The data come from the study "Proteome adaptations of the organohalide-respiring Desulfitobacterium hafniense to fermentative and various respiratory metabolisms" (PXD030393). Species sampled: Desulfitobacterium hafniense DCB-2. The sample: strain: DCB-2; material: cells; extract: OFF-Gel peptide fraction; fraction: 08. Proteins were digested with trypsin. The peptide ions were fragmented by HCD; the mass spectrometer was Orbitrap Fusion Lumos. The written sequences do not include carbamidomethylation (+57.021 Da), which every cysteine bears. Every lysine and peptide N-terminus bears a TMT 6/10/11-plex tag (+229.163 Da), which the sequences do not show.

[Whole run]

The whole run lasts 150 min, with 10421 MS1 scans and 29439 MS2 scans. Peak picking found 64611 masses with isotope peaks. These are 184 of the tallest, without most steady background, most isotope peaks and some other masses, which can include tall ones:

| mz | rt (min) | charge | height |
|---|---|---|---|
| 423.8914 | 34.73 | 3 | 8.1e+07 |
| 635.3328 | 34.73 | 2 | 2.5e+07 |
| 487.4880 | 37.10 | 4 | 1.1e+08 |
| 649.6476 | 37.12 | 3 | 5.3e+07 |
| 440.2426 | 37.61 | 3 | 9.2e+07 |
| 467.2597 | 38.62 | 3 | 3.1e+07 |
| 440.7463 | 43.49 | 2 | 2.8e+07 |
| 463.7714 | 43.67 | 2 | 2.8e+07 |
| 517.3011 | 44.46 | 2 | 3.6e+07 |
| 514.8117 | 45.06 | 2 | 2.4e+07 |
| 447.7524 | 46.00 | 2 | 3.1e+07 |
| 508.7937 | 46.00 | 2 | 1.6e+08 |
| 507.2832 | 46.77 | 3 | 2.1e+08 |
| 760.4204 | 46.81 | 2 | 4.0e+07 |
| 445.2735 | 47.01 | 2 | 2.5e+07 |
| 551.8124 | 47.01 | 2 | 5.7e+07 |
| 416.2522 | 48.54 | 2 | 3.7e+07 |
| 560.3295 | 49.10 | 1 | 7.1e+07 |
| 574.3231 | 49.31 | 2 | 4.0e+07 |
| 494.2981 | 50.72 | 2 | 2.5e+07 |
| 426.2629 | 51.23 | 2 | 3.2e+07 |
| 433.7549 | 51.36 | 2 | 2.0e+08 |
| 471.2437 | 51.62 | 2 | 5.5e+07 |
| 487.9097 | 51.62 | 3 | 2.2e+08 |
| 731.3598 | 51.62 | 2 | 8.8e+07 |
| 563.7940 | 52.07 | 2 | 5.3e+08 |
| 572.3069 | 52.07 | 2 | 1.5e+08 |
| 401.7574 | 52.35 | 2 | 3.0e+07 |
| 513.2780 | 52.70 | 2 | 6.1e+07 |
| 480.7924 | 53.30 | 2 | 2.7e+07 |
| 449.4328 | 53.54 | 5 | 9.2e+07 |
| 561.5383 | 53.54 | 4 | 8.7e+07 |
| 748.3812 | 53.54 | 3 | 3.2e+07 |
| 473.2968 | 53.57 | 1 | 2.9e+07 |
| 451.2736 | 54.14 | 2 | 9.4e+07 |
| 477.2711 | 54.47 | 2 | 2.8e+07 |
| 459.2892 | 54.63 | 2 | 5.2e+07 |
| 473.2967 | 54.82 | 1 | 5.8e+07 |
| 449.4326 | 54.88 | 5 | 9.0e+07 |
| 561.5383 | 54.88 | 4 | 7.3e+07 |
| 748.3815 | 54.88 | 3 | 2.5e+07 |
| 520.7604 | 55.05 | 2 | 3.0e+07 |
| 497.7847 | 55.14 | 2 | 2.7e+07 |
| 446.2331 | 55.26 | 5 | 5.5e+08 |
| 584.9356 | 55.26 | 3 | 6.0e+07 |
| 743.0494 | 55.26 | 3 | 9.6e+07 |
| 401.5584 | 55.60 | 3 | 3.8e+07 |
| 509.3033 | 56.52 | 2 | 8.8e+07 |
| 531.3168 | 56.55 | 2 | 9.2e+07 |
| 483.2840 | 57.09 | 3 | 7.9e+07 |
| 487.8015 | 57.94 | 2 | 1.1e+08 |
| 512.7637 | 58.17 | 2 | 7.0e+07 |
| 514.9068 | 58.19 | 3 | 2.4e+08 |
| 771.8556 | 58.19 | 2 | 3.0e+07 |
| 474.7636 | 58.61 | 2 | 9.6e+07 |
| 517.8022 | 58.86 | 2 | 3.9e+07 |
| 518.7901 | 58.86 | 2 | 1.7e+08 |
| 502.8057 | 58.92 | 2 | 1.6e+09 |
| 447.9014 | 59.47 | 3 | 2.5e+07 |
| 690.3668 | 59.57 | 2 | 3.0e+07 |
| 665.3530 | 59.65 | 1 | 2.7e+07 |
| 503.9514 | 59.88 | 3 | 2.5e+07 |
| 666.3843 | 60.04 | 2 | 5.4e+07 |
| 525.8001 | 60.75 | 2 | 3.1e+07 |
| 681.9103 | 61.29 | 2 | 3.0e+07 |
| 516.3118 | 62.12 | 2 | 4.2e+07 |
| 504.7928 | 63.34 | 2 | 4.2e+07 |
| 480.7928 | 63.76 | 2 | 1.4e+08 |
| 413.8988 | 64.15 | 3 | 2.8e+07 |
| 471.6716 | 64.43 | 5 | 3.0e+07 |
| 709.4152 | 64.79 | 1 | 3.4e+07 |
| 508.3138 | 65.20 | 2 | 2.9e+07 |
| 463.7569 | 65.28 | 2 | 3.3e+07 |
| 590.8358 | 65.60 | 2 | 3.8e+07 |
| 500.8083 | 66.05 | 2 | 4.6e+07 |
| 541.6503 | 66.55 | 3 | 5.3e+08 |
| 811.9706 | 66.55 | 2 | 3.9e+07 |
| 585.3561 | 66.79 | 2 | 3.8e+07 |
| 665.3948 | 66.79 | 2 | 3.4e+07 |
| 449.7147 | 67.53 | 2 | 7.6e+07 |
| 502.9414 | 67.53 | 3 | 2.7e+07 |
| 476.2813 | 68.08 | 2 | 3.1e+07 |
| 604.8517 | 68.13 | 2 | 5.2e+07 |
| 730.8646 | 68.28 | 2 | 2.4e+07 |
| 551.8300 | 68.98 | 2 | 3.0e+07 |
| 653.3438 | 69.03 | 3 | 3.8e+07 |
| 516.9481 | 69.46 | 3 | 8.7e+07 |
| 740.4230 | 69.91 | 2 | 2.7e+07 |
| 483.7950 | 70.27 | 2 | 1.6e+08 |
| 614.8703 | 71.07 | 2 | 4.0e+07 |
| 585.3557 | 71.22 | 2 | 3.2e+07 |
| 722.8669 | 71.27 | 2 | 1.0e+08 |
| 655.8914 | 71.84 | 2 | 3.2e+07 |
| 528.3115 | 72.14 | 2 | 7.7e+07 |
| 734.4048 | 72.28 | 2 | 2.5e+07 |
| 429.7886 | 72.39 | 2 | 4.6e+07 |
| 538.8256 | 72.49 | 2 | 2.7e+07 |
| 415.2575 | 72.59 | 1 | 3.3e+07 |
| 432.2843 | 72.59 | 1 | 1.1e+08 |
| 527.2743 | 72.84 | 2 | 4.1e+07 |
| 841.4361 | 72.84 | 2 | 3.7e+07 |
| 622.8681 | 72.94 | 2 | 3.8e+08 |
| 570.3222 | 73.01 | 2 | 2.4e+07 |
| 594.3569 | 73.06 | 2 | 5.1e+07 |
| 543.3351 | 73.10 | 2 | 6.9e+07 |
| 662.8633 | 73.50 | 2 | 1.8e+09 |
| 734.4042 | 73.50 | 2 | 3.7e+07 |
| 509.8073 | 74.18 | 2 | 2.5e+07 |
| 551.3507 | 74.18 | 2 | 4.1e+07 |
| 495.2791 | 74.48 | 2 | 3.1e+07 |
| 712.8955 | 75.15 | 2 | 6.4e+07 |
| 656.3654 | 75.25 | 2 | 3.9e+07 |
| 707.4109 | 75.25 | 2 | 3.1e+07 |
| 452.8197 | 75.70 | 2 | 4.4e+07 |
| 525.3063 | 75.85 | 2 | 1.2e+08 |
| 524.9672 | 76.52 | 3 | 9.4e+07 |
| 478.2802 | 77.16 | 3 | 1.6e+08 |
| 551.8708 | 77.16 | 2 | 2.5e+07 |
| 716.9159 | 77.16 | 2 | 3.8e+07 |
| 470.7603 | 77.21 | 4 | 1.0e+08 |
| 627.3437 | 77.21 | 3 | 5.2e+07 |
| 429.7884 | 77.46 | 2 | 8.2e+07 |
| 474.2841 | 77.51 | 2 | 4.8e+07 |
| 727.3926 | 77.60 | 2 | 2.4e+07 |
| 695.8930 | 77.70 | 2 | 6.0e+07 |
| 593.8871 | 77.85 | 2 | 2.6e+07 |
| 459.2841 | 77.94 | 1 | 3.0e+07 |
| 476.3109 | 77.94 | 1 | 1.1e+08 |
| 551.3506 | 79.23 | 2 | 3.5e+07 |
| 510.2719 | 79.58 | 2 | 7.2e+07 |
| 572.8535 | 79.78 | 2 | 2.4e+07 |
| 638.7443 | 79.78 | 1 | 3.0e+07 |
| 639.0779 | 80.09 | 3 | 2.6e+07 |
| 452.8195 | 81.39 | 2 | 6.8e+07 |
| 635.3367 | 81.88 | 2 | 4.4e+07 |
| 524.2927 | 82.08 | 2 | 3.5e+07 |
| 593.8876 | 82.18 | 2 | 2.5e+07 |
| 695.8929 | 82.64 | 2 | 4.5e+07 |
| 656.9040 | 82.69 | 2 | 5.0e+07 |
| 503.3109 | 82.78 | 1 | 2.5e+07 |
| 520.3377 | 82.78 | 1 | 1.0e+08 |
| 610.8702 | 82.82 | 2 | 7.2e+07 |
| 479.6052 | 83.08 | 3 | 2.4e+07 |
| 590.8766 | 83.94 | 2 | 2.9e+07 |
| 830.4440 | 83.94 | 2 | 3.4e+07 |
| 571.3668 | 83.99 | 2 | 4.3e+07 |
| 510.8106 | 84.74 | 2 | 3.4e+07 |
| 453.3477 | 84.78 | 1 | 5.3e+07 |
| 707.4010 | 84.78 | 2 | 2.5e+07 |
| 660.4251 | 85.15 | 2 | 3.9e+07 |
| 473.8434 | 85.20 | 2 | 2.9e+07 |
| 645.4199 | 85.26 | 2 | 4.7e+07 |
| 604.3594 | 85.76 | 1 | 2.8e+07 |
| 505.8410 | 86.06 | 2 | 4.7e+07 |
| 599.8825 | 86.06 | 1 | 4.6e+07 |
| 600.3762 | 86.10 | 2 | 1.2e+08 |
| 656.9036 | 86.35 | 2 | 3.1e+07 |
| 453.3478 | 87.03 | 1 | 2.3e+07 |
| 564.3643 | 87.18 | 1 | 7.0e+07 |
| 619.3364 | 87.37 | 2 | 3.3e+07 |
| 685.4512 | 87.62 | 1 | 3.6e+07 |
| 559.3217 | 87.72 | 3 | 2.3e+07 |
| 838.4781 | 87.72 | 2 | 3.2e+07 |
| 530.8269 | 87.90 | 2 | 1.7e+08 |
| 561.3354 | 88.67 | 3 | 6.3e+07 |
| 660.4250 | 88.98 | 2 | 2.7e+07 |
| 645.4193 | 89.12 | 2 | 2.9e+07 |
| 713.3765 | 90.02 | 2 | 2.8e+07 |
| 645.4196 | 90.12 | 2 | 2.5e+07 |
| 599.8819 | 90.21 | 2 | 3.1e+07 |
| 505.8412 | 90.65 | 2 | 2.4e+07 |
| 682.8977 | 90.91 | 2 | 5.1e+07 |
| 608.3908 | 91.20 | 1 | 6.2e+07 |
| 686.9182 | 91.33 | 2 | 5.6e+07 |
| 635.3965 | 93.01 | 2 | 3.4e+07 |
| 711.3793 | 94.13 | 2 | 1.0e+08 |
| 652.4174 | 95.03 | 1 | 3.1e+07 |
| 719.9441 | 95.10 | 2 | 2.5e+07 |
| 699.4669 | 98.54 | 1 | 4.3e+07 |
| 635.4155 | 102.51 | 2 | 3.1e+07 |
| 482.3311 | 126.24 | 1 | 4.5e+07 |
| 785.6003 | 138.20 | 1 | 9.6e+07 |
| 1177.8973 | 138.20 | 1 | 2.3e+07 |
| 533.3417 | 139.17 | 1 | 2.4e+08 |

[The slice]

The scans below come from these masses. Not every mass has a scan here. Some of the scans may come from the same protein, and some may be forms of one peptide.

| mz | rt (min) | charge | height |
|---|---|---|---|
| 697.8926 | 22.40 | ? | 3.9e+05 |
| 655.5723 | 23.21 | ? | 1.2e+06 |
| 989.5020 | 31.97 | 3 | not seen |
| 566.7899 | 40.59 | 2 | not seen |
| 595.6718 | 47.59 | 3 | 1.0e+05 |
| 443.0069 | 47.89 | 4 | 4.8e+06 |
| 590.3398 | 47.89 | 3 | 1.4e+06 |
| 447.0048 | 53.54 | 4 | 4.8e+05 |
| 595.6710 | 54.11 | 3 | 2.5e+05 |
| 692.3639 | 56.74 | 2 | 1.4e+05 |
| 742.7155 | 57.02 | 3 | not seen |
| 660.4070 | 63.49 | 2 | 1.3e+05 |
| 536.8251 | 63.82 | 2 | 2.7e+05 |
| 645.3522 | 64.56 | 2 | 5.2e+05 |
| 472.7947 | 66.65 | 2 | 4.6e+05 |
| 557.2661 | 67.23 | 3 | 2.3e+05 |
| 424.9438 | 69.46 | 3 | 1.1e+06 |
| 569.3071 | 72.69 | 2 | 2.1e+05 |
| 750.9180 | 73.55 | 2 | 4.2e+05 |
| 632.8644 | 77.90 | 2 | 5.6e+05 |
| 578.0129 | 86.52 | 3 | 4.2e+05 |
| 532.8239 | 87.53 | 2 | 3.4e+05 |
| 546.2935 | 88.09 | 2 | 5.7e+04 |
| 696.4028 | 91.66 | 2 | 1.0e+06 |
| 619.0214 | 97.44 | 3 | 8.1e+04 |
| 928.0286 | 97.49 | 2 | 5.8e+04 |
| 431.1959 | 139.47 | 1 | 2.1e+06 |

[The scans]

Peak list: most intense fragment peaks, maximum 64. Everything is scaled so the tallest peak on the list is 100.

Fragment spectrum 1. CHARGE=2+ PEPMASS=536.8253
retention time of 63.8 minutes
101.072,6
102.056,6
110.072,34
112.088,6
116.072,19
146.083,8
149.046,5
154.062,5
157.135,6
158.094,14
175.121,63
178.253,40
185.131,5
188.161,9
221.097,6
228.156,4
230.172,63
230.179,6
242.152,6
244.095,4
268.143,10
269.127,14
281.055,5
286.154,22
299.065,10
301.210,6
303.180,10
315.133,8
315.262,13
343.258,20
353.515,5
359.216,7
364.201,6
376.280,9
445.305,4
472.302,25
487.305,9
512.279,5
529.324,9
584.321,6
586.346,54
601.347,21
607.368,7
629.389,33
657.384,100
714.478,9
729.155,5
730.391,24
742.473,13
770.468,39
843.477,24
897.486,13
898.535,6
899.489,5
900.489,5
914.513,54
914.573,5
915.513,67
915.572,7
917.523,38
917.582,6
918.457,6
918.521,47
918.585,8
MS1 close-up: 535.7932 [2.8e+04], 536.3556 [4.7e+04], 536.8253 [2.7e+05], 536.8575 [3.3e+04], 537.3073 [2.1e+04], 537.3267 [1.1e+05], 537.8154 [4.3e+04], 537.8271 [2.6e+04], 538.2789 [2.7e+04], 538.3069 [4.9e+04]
Candidate peptides:
1. IENAIQR, 0.90
Protein: Transcriptional regulator, GntR family with aminotransferase domain (Dhaf_1076, B8FZR2)
Ions assigned:
657.38,b4+
230.17,intact tag
175.12,y1+
586.35,b3+
770.47,b5+
629.39,a4+
472.30,b2+
730.39,y6+
286.15,y2-NH3+
601.35,y5+
343.26,b1+
158.09,y1-NH3+
742.47,a5+
315.26,a1+
303.18,y2+
487.31,y4+
315.13,internal-ENA
584.32,y5-NH3+
102.06,immonium E
101.07,immonium Q
112.09,immonium R-NH3
898.54,b6+

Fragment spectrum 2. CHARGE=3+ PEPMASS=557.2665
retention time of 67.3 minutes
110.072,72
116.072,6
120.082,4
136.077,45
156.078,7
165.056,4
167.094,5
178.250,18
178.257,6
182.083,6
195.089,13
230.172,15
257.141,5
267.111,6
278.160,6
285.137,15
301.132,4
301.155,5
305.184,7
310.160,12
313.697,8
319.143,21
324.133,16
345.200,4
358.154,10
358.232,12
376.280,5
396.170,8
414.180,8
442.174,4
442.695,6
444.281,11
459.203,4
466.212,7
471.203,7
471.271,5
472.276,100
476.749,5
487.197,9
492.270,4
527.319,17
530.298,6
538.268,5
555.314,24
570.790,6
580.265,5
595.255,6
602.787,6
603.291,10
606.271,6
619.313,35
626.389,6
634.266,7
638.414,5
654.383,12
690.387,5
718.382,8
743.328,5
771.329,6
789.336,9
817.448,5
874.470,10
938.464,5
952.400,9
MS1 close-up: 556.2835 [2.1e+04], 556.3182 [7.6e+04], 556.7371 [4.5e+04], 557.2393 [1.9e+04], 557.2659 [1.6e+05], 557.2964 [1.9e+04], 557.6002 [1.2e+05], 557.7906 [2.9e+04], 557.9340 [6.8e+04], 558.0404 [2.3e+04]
Candidate peptides:
1. AGNM(+15.99)VYGHEFHY, 0.99
Protein: Cobyrinate a,c-diamide synthase (cbiA, B8G244)
Ions assigned:
472.28,b3+
110.07,immonium H
136.08,immonium Y
619.31,b4+
555.31,b4-CH4SO+
319.14,y2+
324.13,internal-GHE
230.17,intact tag
285.14,internal-FH
195.09,internal-GH
358.23,b2+
654.38,b5-CH4SO+
444.28,a3+
358.15,internal-YGH
874.47,b7-CH4SO+
952.40,y7+
789.34,y6+
487.20,internal-YGHE
718.38,b5+
414.18,internal-HEF
396.17,internal-HEF-H2O
471.20,internal-GHEF
466.21,y3+
267.11,internal-HE
595.26,y4+
602.79,b9++
182.08,y1+
771.33,y6-H2O+
167.09,internal-GH-CO
257.14,internal-FH-CO
538.27,b8++
938.46,b7+
690.39,a5+
817.45,b6-CH4SO+
301.13,y2-H2O+
120.08,immonium F

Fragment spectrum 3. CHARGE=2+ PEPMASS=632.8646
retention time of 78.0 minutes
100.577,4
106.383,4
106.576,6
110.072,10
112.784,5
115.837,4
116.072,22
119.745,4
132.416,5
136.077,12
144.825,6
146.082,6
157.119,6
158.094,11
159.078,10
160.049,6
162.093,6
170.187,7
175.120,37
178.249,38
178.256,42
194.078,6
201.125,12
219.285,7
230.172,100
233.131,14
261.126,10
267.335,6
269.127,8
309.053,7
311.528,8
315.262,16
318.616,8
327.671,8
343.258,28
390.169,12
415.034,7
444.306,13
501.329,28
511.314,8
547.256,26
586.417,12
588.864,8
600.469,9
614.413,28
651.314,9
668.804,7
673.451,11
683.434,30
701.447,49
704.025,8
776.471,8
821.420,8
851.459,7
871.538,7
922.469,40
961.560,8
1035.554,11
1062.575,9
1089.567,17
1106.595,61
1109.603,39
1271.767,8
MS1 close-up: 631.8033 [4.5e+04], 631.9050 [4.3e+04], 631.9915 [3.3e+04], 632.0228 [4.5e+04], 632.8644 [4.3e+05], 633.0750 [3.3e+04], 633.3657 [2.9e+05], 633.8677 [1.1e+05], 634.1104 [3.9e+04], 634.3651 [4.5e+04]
Candidate peptides:
1. LTGISPYER, 0.99
Protein: PAS modulated sigma54 specific transcriptional regulator, Fis family (Dhaf_2971, B8FYS1)
Ions assigned:
230.17,intact tag
701.45,b5+
922.47,y8+
175.12,y1+
683.43,b5-H2O+
343.26,b1+
501.33,b3+
614.41,b4+
547.26,y4-NH3+
315.26,a1+
444.31,b2+
136.08,immonium Y
586.42,a4+
390.17,internal-PYE
158.09,y1-NH3+
673.45,a5+
651.31,y5+
821.42,y7+
961.56,b7+

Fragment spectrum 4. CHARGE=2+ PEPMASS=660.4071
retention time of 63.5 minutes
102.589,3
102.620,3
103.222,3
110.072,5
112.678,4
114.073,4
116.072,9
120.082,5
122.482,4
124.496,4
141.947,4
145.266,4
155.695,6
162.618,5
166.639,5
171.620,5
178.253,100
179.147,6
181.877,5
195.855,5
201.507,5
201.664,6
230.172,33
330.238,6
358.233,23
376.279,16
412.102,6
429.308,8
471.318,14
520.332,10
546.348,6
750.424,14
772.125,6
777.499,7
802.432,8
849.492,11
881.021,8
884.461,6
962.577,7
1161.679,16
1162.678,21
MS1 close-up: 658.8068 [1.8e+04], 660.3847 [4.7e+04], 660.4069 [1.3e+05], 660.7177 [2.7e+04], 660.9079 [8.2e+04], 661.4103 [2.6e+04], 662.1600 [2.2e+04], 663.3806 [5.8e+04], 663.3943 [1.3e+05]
Candidate peptides:
1. QIVTEGSK, 0.95
Protein: YlqD protein (Dhaf_0715, B8FVZ3)
Ions assigned:
230.17,intact tag
358.23,b1+
376.28,y1+
471.32,b2+
750.42,y5+
849.49,y6+
520.33,y3+
962.58,y7+
330.24,a1+

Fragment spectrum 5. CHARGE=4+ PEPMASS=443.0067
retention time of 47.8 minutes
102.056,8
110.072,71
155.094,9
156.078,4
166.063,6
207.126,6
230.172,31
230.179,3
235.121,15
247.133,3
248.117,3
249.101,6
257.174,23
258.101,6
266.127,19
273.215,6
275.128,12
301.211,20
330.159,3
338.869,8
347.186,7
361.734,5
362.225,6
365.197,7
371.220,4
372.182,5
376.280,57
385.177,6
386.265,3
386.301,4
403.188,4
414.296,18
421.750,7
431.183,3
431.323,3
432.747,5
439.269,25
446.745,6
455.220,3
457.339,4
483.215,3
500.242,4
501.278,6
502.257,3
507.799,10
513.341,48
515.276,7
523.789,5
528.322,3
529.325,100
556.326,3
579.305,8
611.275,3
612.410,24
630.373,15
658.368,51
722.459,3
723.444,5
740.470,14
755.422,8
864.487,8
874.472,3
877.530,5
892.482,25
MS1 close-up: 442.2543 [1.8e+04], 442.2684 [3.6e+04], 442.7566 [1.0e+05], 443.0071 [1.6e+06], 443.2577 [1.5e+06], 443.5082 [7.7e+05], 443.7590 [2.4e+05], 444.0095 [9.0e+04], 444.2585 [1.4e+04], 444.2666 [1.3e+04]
Candidate peptides:
1. ALDEPHHQVHK, 0.99
Protein: Methyl-accepting chemotaxis sensory transducer (Dhaf_4430, B8FVN3)
Ions assigned:
529.33,b3+
110.07,immonium H
376.28,y1+
658.37,b4+
513.34,y2+
230.17,intact tag
439.27,y5++
892.48,b6+
612.41,y3+
257.17,y2++
301.21,b1+
266.13,internal-HQ
414.30,b2+
235.12,internal-PH
630.37,a4+
740.47,y4+
275.13,internal-HH
507.80,y6++
102.06,immonium E
864.49,a6+
338.87,y6+++
755.42,b5+
579.31,b8++
515.28,b7++
365.20,internal-HQV
446.75,b6++
273.22,a1+
207.13,internal-PH-CO
362.23,y4-NH3++
723.44,y4-NH3+
877.53,y5+
372.18,internal-PHH
500.24,internal-PHHQ
386.30,a2+
371.22,y7+++
403.19,internal-HHQ
502.26,internal-HHQV
556.33,y7++
247.13,internal-HH-CO
874.47,b6-H2O+
722.46,y4-H2O+
455.22,internal-LDEP

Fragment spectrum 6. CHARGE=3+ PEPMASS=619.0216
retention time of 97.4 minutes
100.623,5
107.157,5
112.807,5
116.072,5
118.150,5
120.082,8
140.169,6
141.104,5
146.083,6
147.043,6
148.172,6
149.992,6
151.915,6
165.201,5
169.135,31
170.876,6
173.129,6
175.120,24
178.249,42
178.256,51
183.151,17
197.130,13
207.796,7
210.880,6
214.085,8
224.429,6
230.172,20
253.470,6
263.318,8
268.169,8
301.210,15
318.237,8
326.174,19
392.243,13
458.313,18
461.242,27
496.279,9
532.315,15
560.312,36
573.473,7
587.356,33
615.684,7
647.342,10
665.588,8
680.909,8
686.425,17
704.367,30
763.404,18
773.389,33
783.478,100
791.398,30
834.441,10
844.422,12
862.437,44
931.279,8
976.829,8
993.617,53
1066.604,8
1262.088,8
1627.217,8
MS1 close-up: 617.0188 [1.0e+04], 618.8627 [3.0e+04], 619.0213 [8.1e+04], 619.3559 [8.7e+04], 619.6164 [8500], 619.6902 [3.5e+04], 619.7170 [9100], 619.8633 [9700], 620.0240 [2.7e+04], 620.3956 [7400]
Candidate peptides:
1. ACVSGSAPLPVEVALR, 0.99
Protein: AMP-dependent synthetase and ligase (Dhaf_3638, B8FQW8)
Ions assigned:
783.48,y7+
993.62,y9+
862.44,b7+
560.31,b3+
587.36,y5+
773.39,b6-H2O+
169.14,internal-PV-CO
791.40,b6+
704.37,b5+
461.24,b2+
175.12,y1+
230.17,intact tag
326.17,internal-PVE
763.40,a6+
458.31,y4+
686.43,y6+
532.32,a3+
301.21,b1+
197.13,internal-PV
392.24,y7++
844.42,b7-H2O+
834.44,a7+
647.34,b4+
496.28,internal-PVEVA

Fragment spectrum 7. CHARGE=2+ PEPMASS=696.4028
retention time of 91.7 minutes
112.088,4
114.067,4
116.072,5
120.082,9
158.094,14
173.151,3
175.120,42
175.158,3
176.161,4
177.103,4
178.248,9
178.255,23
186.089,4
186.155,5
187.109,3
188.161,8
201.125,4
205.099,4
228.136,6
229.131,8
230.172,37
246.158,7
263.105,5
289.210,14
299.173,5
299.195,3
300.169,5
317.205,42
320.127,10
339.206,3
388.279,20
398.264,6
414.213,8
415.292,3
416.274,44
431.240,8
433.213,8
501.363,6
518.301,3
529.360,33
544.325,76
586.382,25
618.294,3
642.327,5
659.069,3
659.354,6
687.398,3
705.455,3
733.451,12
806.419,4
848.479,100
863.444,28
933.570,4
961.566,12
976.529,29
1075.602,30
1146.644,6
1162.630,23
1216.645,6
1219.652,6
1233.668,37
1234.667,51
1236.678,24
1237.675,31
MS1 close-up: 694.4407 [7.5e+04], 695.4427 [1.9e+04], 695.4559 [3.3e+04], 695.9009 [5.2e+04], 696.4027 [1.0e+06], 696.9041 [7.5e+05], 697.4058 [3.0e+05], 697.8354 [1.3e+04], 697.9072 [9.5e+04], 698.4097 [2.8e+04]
Candidate peptides:
1. SVIGFDINAAR, 0.99
Protein: Nucleotide sugar dehydrogenase (Dhaf_4504, B8FWK7)
Ions assigned:
848.48,b6+
544.33,y5+
416.27,b2+
175.12,y1+
317.21,b1+
230.17,intact tag
529.36,b3+
1075.60,b8+
976.53,y9+
863.44,y8+
586.38,b4+
388.28,a2+
158.09,y1-NH3+
289.21,a1+
733.45,b5+
961.57,b7+
320.13,internal-GFD
120.08,immonium F
414.21,y4-NH3+
229.13,y2-NH3+
431.24,y4+
433.21,internal-IGFD
246.16,y2+
659.35,y6+
398.26,b2-H2O+
228.14,internal-IN
501.36,a3+
1146.64,b9+
642.33,y6-NH3+
263.11,internal-FD
300.17,y3-NH3+
299.17,internal-INA
177.10,internal-GF-CO
205.10,internal-GF
933.57,a7+
186.09,internal-NA
112.09,immonium R-NH3
806.42,y7+
705.46,a5+
687.40,p-H2O++

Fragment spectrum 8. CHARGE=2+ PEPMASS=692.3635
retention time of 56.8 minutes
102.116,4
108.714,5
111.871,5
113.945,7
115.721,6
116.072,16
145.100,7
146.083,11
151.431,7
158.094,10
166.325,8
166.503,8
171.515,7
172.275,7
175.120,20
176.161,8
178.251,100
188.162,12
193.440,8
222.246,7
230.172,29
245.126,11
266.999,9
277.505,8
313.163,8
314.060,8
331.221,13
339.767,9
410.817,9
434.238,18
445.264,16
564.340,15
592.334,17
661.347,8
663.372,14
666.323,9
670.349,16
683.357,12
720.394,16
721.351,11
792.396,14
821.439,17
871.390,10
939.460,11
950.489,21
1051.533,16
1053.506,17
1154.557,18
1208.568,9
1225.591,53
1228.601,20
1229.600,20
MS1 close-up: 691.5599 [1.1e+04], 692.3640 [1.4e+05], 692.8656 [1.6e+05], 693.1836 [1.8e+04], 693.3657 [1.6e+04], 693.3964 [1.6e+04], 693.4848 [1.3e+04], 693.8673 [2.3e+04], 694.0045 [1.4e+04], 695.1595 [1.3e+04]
Candidate peptides:
1. TNFAGTETASR, 0.99
Protein: Zinc finger CDGSH-type domain protein (Dhaf_0591, B8FV11)
Ions assigned:
230.17,intact tag
950.49,b7+
175.12,y1+
434.24,y4+
592.33,b3+
821.44,b6+
1053.51,y10+
445.26,b2+
1051.53,b8+
720.39,b5+
564.34,a3+
792.40,y8+
663.37,b4+
331.22,b1+
683.36,p-H2O++
939.46,y9+
245.13,y2-NH3+
721.35,y7+
158.09,y1-NH3+

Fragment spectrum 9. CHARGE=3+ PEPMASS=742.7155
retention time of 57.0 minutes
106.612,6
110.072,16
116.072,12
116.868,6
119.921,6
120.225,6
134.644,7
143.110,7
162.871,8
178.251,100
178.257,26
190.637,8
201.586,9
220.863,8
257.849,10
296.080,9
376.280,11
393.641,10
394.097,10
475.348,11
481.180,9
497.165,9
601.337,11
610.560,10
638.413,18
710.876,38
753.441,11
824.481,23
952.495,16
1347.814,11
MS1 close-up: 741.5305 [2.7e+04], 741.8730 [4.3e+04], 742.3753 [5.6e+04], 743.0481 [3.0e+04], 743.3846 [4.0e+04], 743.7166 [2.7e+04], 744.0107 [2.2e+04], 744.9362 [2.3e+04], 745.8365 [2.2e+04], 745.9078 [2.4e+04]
Candidate peptides: unknown

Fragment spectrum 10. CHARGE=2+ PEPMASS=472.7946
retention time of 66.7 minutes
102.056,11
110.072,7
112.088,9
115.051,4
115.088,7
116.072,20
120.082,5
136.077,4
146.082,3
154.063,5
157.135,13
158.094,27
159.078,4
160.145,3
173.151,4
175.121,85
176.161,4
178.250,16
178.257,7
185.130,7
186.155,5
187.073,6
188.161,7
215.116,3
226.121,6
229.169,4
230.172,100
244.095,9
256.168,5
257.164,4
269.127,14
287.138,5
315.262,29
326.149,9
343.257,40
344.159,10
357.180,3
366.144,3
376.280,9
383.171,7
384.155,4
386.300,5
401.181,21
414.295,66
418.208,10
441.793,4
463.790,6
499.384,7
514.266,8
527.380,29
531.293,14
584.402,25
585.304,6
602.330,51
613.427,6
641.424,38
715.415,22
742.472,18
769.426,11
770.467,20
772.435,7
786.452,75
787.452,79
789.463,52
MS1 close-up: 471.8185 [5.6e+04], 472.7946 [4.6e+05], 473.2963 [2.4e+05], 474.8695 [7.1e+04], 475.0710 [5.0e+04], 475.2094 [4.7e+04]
Candidate peptides:
1. IALGGER, 0.99
Protein: Peptidase U32 (Dhaf_0229, B8G0M8)
Ions assigned:
230.17,intact tag
175.12,y1+
414.30,b2+
602.33,y6+
343.26,b1+
641.42,b5+
315.26,a1+
527.38,b3+
158.09,y1-NH3+
584.40,b4+
401.18,y4-NH3+
770.47,b6+
742.47,a6+
531.29,y5+
157.14,internal-AL-CO
102.06,immonium E
344.16,y3-NH3+
418.21,y4+
112.09,immonium R-NH3
244.10,internal-GGE
514.27,y5-NH3+
185.13,internal-AL
499.38,a3+
463.79,p-H2O++
585.30,y6-NH3+
613.43,a5+
187.07,internal-GE
386.30,a2+
287.14,y2-NH3+
115.05,internal-GG
159.08,internal-GE-CO
357.18,internal-LGGE

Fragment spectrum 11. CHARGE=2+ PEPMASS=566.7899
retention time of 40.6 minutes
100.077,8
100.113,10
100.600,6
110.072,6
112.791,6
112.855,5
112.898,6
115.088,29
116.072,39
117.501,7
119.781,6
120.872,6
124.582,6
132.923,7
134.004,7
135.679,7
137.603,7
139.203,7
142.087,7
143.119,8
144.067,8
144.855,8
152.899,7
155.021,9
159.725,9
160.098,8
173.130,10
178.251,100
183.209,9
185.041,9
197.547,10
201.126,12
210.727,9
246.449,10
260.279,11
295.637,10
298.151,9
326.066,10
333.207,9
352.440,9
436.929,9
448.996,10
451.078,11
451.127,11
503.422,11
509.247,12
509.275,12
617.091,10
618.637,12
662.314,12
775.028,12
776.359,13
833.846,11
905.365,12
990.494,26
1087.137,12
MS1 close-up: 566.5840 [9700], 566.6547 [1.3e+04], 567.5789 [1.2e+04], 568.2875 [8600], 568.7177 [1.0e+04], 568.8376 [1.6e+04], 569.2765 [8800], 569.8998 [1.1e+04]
Candidate peptides: none found

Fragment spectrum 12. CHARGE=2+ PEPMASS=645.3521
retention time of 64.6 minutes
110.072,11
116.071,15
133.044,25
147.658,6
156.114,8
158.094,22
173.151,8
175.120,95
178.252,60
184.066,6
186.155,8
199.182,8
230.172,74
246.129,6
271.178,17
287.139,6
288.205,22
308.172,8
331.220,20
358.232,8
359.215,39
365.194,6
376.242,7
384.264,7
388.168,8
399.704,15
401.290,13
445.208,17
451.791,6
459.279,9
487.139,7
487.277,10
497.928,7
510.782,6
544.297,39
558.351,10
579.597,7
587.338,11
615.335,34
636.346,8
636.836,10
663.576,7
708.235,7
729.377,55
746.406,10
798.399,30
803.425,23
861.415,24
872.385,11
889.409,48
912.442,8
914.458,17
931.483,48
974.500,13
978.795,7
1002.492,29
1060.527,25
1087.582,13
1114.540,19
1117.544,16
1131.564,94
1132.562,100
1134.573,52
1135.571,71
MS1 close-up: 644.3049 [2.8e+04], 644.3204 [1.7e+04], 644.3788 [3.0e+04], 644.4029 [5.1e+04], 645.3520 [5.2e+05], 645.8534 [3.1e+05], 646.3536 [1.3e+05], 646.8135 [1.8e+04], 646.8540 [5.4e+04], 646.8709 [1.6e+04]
Candidate peptides:
1. EQGANCLLR, 0.99
Protein: Peptidase U32 (Dhaf_0229, B8G0M8)
Ions assigned:
175.12,y1+
230.17,intact tag
729.38,b5+
889.41,b6+
931.48,y8+
359.22,b1+
544.30,b3+
615.34,b4+
1002.49,b7+
133.04,immonium C(cam)
861.42,a6+
803.43,y7+
288.21,y2+
158.09,y1-NH3+
331.22,a1+
914.46,y8-NH3+
271.18,y2-NH3+
401.29,y3+
974.50,a7+
587.34,a4+
872.39,b6-NH3+
487.28,b2+
746.41,y6+
636.84,p-NH3++
459.28,a2+
636.35,p-H2O++
388.17,internal-NCL
384.26,y3-NH3+
365.19,y6-NH3++

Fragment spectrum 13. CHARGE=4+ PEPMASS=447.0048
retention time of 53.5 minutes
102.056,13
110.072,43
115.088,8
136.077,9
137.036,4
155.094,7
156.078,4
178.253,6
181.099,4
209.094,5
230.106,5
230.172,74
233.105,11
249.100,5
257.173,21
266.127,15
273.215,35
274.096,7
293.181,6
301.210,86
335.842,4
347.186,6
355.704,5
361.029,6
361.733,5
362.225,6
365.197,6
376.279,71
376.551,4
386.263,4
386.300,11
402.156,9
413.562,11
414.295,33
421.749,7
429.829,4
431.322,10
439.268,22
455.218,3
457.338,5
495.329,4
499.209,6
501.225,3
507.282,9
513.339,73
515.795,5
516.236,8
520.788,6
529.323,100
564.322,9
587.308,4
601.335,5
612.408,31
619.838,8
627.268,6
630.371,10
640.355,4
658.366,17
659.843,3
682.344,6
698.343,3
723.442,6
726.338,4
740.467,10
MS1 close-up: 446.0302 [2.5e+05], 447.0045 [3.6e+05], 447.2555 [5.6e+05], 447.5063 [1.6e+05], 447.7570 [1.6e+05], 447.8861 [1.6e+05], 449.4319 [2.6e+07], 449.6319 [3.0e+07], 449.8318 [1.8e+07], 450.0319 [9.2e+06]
Against scan 5, the neutral mass is about 15.99 Da heavier. Shared peaks include scan 5's b3+, b4+, y1+, y2+, y2++, y3+, y4+ and y5++. Shifted by that mass, divided by the ion's charge: that scan's y6++ to 515.80, y7++ to 564.32, y7+++ to 376.55.
Candidate peptides:
1. ALDEPH(+15.99)HQVHK, 0.55
2. ALDEP(+15.99)HHQVHK, 0.15
3. anything else, 0.30
Protein: Methyl-accepting chemotaxis sensory transducer (Dhaf_4430, B8FVN3), if the peptide is right
Ions assigned for the first candidate:
529.32,b3+
301.21,b1+
230.17,intact tag
513.34,y2+
376.28,y1+
110.07,immonium H
273.22,a1+
414.30,b2+
612.41,y3+
439.27,y5++
257.17,y2++
658.37,b4+
266.13,internal-HQ
102.06,immonium E
386.30,a2+
740.47,y4+
630.37,a4+
564.32,y7++
507.28,y6-NH3++
516.24,internal-PH(+15.99)HQ
619.84,y8-H2O++
362.23,y4-NH3++
293.18,y5+++
365.20,internal-HQV
723.44,y4-NH3+
515.80,y6++
376.55,y7+++
640.36,b4-H2O+
495.33,y2-H2O+
455.22,internal-LDEP

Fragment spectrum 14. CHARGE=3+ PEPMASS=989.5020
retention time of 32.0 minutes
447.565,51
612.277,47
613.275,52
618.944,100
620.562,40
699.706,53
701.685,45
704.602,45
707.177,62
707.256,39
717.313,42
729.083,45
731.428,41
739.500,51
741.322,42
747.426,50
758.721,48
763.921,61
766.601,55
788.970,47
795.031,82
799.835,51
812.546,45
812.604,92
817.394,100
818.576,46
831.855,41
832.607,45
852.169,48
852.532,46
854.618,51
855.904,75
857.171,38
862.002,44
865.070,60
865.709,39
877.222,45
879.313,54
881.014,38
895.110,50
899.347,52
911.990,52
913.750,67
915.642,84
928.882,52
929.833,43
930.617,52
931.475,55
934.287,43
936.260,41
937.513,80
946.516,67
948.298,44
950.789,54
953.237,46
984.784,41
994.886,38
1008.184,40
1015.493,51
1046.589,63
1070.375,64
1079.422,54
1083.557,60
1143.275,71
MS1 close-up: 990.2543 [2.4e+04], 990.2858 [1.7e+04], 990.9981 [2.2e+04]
Candidate peptides: unidentified

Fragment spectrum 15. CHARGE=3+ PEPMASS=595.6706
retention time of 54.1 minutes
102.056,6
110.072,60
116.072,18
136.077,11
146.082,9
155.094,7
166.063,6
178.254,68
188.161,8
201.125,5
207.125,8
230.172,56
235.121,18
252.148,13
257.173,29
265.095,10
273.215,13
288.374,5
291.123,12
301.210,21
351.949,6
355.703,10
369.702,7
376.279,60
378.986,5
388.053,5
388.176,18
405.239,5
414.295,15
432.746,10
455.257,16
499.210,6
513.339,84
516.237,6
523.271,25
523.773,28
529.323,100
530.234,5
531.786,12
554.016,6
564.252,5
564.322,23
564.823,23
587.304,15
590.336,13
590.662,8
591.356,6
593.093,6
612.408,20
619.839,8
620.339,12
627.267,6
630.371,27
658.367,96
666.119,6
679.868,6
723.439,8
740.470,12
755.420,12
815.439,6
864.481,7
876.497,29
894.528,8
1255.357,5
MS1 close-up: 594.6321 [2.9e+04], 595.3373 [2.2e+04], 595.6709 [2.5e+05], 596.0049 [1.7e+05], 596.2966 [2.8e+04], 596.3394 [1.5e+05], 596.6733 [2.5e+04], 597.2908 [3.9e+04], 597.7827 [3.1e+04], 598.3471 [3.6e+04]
Against scan 5, this peptide measures about 15.99 Da heavier. Shared peaks include scan 5's b3+, b4+, b5+, y1+, y2+, y2++, y3+ and y4+. Moved by the same mass, divided by the ion's charge: scan 5's b7++ to 523.27, b8++ to 587.30, y7++ to 564.32.
Candidate peptides:
1. ALDEPHH(+15.99)QVHK, 0.50
2. ALDEPH(+15.99)HQVHK, 0.20
3. anything else, 0.30
Protein: Methyl-accepting chemotaxis sensory transducer (Dhaf_4430, B8FVN3), if the peptide is right
Ions assigned for the first candidate:
529.32,b3+
658.37,b4+
513.34,y2+
376.28,y1+
110.07,immonium H
230.17,intact tag
257.17,y2++
876.50,y5-NH3+
523.77,b7++ isotope
630.37,a4+
523.27,b7++
564.82,y7++ isotope
564.32,y7++
301.21,b1+
612.41,y3+
388.18,internal-PHH(+15.99)
235.12,internal-PH
414.30,b2+
587.30,b8++
273.22,a1+
291.12,internal-HH(+15.99)
740.47,y4+
620.34,y8-H2O++ isotope
755.42,b5+
619.84,y8-H2O++
723.44,y4-NH3+
207.13,internal-PH-CO
516.24,internal-PHH(+15.99)Q
102.06,immonium E

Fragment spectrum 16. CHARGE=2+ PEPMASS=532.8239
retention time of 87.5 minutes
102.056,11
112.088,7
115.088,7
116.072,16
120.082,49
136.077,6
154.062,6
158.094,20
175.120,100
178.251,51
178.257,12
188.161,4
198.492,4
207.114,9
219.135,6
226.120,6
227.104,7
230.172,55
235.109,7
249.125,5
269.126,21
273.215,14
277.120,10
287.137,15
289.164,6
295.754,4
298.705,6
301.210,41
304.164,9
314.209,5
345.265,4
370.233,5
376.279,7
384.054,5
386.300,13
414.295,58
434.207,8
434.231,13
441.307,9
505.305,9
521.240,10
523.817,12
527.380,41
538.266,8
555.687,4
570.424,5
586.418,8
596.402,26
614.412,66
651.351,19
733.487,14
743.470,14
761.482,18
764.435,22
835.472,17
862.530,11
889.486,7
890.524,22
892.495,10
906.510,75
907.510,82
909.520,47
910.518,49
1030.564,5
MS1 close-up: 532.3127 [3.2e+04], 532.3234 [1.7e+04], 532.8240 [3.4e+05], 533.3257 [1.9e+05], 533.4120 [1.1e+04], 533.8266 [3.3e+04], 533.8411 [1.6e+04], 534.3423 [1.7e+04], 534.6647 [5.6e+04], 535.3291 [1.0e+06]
Candidate peptides:
1. ALLSFER, 0.99
Protein: FAD dependent oxidoreductase (Dhaf_0834, B8FX11)
Ions assigned:
175.12,y1+
614.41,b4+
414.30,b2+
230.17,intact tag
120.08,immonium F
301.21,b1+
527.38,b3+
596.40,b4-H2O+
890.52,b6+
764.44,y6+
158.09,y1-NH3+
651.35,y5+
761.48,b5+
287.14,y2-NH3+
273.22,a1+
733.49,a5+
743.47,b5-H2O+
386.30,a2+
523.82,p-H2O++
862.53,a6+
102.06,immonium E
521.24,y4-NH3+
277.12,internal-FE
207.11,internal-SF-CO
304.16,y2+
538.27,y4+
434.21,y3-NH3+
586.42,a4+
112.09,immonium R-NH3
235.11,internal-SF
249.13,internal-FE-CO
314.21,internal-LLS

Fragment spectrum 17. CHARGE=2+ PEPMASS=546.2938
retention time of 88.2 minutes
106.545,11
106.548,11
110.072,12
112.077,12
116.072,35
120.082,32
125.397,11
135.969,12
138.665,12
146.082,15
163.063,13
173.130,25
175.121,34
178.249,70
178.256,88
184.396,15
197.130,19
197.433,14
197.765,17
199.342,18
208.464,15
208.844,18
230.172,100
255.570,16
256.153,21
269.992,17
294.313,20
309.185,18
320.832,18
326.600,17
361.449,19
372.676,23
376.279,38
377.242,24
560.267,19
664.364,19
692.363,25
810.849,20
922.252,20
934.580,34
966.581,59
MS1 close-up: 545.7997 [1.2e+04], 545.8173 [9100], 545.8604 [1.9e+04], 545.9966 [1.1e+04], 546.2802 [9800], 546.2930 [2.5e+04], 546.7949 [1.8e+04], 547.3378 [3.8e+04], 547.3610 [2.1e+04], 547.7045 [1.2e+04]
Candidate peptides: none found

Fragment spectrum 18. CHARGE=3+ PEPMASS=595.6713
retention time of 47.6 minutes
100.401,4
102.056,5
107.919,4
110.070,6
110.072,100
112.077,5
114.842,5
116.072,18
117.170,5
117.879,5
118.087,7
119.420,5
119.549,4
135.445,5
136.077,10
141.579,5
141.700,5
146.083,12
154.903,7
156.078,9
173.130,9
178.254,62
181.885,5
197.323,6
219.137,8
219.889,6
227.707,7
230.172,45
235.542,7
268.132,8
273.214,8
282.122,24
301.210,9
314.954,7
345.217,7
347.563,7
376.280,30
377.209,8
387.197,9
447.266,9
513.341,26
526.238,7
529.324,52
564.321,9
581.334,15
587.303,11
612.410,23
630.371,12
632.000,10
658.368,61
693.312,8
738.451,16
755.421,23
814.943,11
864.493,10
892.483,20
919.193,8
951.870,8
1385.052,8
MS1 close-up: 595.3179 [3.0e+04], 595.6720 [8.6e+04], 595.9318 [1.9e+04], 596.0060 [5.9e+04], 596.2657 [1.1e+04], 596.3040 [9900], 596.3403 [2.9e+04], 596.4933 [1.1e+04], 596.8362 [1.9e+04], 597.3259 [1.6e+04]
Against scan 5, this peptide measures about 15.99 Da heavier. Recurring here: scan 5's b1+, b3+, b4+, b5+, b6+, y1+, y2+ and y3+. Moved by the same mass, divided by the ion's charge: scan 5's b8++ to 587.30, y5++ to 447.27, y7++ to 564.32.
Candidate peptides:
1. ALDEPHH(+15.99)QVHK, 0.70
2. anything else, 0.30
Protein: Methyl-accepting chemotaxis sensory transducer (Dhaf_4430, B8FVN3), if the peptide is right
Ions assigned:
110.07,immonium H
658.37,b4+
529.32,b3+
230.17,intact tag
376.28,y1+
513.34,y2+
282.12,internal-H(+15.99)Q
755.42,b5+
612.41,y3+
892.48,b6+
630.37,a4+
587.30,b8++
864.49,a6+
564.32,y7++
447.27,y5++
301.21,b1+
273.21,a1+
102.06,immonium E

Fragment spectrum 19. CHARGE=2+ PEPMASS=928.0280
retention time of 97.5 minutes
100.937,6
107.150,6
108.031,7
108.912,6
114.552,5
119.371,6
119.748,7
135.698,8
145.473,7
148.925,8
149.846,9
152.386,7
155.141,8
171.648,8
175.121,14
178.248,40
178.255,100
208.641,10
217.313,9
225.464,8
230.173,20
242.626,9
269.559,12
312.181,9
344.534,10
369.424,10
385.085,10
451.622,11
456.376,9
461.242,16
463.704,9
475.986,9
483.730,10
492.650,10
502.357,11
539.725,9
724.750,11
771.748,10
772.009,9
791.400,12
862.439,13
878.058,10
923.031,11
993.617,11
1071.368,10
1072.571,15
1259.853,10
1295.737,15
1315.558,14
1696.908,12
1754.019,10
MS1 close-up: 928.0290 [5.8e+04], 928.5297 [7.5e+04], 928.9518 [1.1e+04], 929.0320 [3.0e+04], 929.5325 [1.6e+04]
Same neutral mass as scan 6, at another charge and at about the same time. The peaks in common include scan 6's b2+, b6+, b7+, y1+ and y9+.
Candidate peptides:
1. ACVSGSAPLPVEVALR, 0.90
Protein: AMP-dependent synthetase and ligase (Dhaf_3638, B8FQW8)
Ions assigned:
230.17,intact tag
461.24,b2+
1295.74,y13+
1072.57,b9+
175.12,y1+
862.44,b7+
791.40,b6+
993.62,y9+

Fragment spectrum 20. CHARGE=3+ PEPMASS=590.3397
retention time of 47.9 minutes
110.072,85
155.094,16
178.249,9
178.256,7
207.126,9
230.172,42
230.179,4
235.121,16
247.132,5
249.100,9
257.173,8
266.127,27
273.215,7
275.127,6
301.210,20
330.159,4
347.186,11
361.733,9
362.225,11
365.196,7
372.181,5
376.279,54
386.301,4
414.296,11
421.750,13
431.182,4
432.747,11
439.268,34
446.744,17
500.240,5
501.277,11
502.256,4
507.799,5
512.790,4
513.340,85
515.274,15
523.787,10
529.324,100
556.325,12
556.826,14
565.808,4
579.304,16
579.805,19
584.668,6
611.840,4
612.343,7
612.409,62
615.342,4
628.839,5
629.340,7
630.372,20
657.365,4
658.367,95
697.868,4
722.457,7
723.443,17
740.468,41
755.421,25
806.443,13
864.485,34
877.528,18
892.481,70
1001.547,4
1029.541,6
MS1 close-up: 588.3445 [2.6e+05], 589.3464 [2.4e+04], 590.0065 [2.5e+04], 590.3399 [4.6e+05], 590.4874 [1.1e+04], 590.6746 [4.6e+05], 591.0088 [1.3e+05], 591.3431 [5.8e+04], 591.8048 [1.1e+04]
The same neutral mass as scan 5, at another charge and at about the same time. Shared peaks include scan 5's y2+, y2++, y3+, y4+, y5+, y5++, y6++ and y7++.
Candidate peptides:
1. ALDEPHHQVHK, 0.99
Protein: Methyl-accepting chemotaxis sensory transducer (Dhaf_4430, B8FVN3)
Ions assigned:
529.32,b3+
658.37,b4+
513.34,y2+
110.07,immonium H
892.48,b6+
612.41,y3+
376.28,y1+
230.17,intact tag
740.47,y4+
439.27,y5++
864.49,a6+
266.13,internal-HQ
755.42,b5+
630.37,a4+
301.21,b1+
579.81,b8++ isotope
877.53,y5+
446.74,b6++
723.44,y4-NH3+
579.30,b8++
235.12,internal-PH
515.27,b7++
556.83,y7++ isotope
556.33,y7++
362.23,y4-NH3++
414.30,b2+
207.13,internal-PH-CO
257.17,y2++
365.20,internal-HQV
722.46,y4-H2O+
273.22,a1+
584.67,p-NH3+++
1029.54,b7+
275.13,internal-HH
372.18,internal-PHH
500.24,internal-PHHQ
507.80,y6++
247.13,internal-HH-CO
628.84,b9++
611.84,y8-H2O++
1001.55,a7+
502.26,internal-HHQV
386.30,a2+

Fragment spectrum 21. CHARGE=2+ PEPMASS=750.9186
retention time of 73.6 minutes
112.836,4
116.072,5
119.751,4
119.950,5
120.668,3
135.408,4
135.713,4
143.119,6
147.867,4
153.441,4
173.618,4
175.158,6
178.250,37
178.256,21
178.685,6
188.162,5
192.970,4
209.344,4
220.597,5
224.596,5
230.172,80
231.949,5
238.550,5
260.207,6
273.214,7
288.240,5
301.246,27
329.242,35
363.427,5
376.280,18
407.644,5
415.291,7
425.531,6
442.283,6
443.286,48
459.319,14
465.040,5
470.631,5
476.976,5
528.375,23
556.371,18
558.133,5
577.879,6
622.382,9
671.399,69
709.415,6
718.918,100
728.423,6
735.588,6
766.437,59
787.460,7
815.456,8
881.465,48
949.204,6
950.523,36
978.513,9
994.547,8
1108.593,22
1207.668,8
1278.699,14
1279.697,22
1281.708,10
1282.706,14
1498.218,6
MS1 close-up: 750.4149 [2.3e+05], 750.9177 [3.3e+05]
Candidate peptides: none found

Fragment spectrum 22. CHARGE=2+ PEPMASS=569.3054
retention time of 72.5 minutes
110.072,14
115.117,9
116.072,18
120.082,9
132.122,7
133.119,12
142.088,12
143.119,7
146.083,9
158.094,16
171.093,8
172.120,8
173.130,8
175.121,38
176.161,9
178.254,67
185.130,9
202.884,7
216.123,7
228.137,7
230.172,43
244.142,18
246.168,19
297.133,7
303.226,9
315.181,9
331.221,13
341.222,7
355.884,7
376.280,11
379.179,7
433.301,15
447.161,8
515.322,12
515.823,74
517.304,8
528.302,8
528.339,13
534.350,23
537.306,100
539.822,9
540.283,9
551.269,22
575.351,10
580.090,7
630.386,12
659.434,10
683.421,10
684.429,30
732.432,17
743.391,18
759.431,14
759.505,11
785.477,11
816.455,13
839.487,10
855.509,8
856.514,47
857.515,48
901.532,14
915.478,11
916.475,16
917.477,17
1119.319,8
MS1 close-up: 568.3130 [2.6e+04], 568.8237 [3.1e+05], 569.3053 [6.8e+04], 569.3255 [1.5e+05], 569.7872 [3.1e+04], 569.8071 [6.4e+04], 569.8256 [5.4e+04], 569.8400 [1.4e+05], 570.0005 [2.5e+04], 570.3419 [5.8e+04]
Candidate peptides:
1. TWLEGM(+15.99)R, 0.80
2. anything else, 0.20
Protein: Methyl-accepting chemotaxis sensory transducer (Dhaf_4430, B8FVN3), if the peptide is right
Ions assigned:
537.31,p-CH4SO++
230.17,intact tag
175.12,y1+
743.39,y6-CH4SO+
158.09,y1-NH3+
759.43,b4+
331.22,b1+
816.46,b5+
630.39,b3+
303.23,a1+
315.18,y3-CH4SO+
517.30,b2+
379.18,y3+

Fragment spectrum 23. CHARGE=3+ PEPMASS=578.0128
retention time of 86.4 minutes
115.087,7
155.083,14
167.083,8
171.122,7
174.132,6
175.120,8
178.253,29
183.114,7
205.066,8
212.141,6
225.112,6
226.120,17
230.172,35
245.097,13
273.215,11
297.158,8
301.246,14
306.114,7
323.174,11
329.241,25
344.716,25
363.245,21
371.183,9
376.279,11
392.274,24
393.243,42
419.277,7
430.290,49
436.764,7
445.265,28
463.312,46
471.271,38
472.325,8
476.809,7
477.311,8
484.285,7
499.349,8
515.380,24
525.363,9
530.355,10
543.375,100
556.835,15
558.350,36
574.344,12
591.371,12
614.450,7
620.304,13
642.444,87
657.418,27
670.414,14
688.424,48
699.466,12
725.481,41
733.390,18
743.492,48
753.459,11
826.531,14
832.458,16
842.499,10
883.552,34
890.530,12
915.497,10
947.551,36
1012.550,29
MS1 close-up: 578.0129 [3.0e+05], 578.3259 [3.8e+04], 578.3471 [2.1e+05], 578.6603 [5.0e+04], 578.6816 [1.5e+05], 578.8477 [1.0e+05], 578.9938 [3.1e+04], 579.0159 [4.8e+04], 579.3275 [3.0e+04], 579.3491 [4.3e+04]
Candidate peptides: none found

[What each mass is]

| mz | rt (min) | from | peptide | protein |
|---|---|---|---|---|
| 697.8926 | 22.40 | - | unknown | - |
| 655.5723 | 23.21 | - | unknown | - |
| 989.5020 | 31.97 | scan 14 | unknown | - |
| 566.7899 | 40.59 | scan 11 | unknown | - |
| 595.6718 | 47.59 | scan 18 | ALDEPHH(+15.99)QVHK (uncertain) | Methyl-accepting chemotaxis sensory transducer (B8FVN3), if the peptide is right |
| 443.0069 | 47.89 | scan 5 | ALDEPHHQVHK | Methyl-accepting chemotaxis sensory transducer (B8FVN3) |
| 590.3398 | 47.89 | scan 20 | ALDEPHHQVHK | Methyl-accepting chemotaxis sensory transducer (B8FVN3) |
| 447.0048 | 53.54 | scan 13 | ALDEPH(+15.99)HQVHK (uncertain) | Methyl-accepting chemotaxis sensory transducer (B8FVN3), if the peptide is right |
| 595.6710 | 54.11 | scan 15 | ALDEPHH(+15.99)QVHK (uncertain) | Methyl-accepting chemotaxis sensory transducer (B8FVN3), if the peptide is right |
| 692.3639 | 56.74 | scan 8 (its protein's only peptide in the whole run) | TNFAGTETASR | Zinc finger CDGSH-type domain protein (B8FV11) (rests on one peptide) |
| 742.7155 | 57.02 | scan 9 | unknown | - |
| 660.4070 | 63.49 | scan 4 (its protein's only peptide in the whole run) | QIVTEGSK | YlqD protein (B8FVZ3) (rests on one peptide) |
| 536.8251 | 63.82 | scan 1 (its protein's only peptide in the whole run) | IENAIQR | Transcriptional regulator, GntR family with aminotransferase domain (B8FZR2) (rests on one peptide) |
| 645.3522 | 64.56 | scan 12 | EQGANCLLR | Peptidase U32 (B8G0M8) |
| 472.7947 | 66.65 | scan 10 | IALGGER | Peptidase U32 (B8G0M8) |
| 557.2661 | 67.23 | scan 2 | AGNM(+15.99)VYGHEFHY | cbiA |
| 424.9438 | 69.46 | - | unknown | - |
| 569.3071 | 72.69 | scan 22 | TWLEGM(+15.99)R (uncertain) | Methyl-accepting chemotaxis sensory transducer (B8FVN3), if the peptide is right |
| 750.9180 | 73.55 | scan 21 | unknown | - |
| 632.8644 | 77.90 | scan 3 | LTGISPYER | PAS modulated sigma54 specific transcriptional regulator, Fis family (B8FYS1) |
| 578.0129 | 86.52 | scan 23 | unknown | - |
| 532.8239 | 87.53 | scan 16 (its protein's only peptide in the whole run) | ALLSFER | FAD dependent oxidoreductase (B8FX11) (rests on one peptide) |
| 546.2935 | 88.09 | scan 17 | unknown | - |
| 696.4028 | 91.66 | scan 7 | SVIGFDINAAR | Nucleotide sugar dehydrogenase (B8FWK7) |
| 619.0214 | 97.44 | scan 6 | ACVSGSAPLPVEVALR | AMP-dependent synthetase and ligase (B8FQW8) |
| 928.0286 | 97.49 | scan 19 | ACVSGSAPLPVEVALR | AMP-dependent synthetase and ligase (B8FQW8) |
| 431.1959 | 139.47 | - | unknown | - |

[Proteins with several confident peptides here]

- Scans 10 and 12: 2 peptides of Peptidase U32 (Dhaf_0229, B8G0M8). These scans cover residues 597-603 and 624-632 of its 872 residues.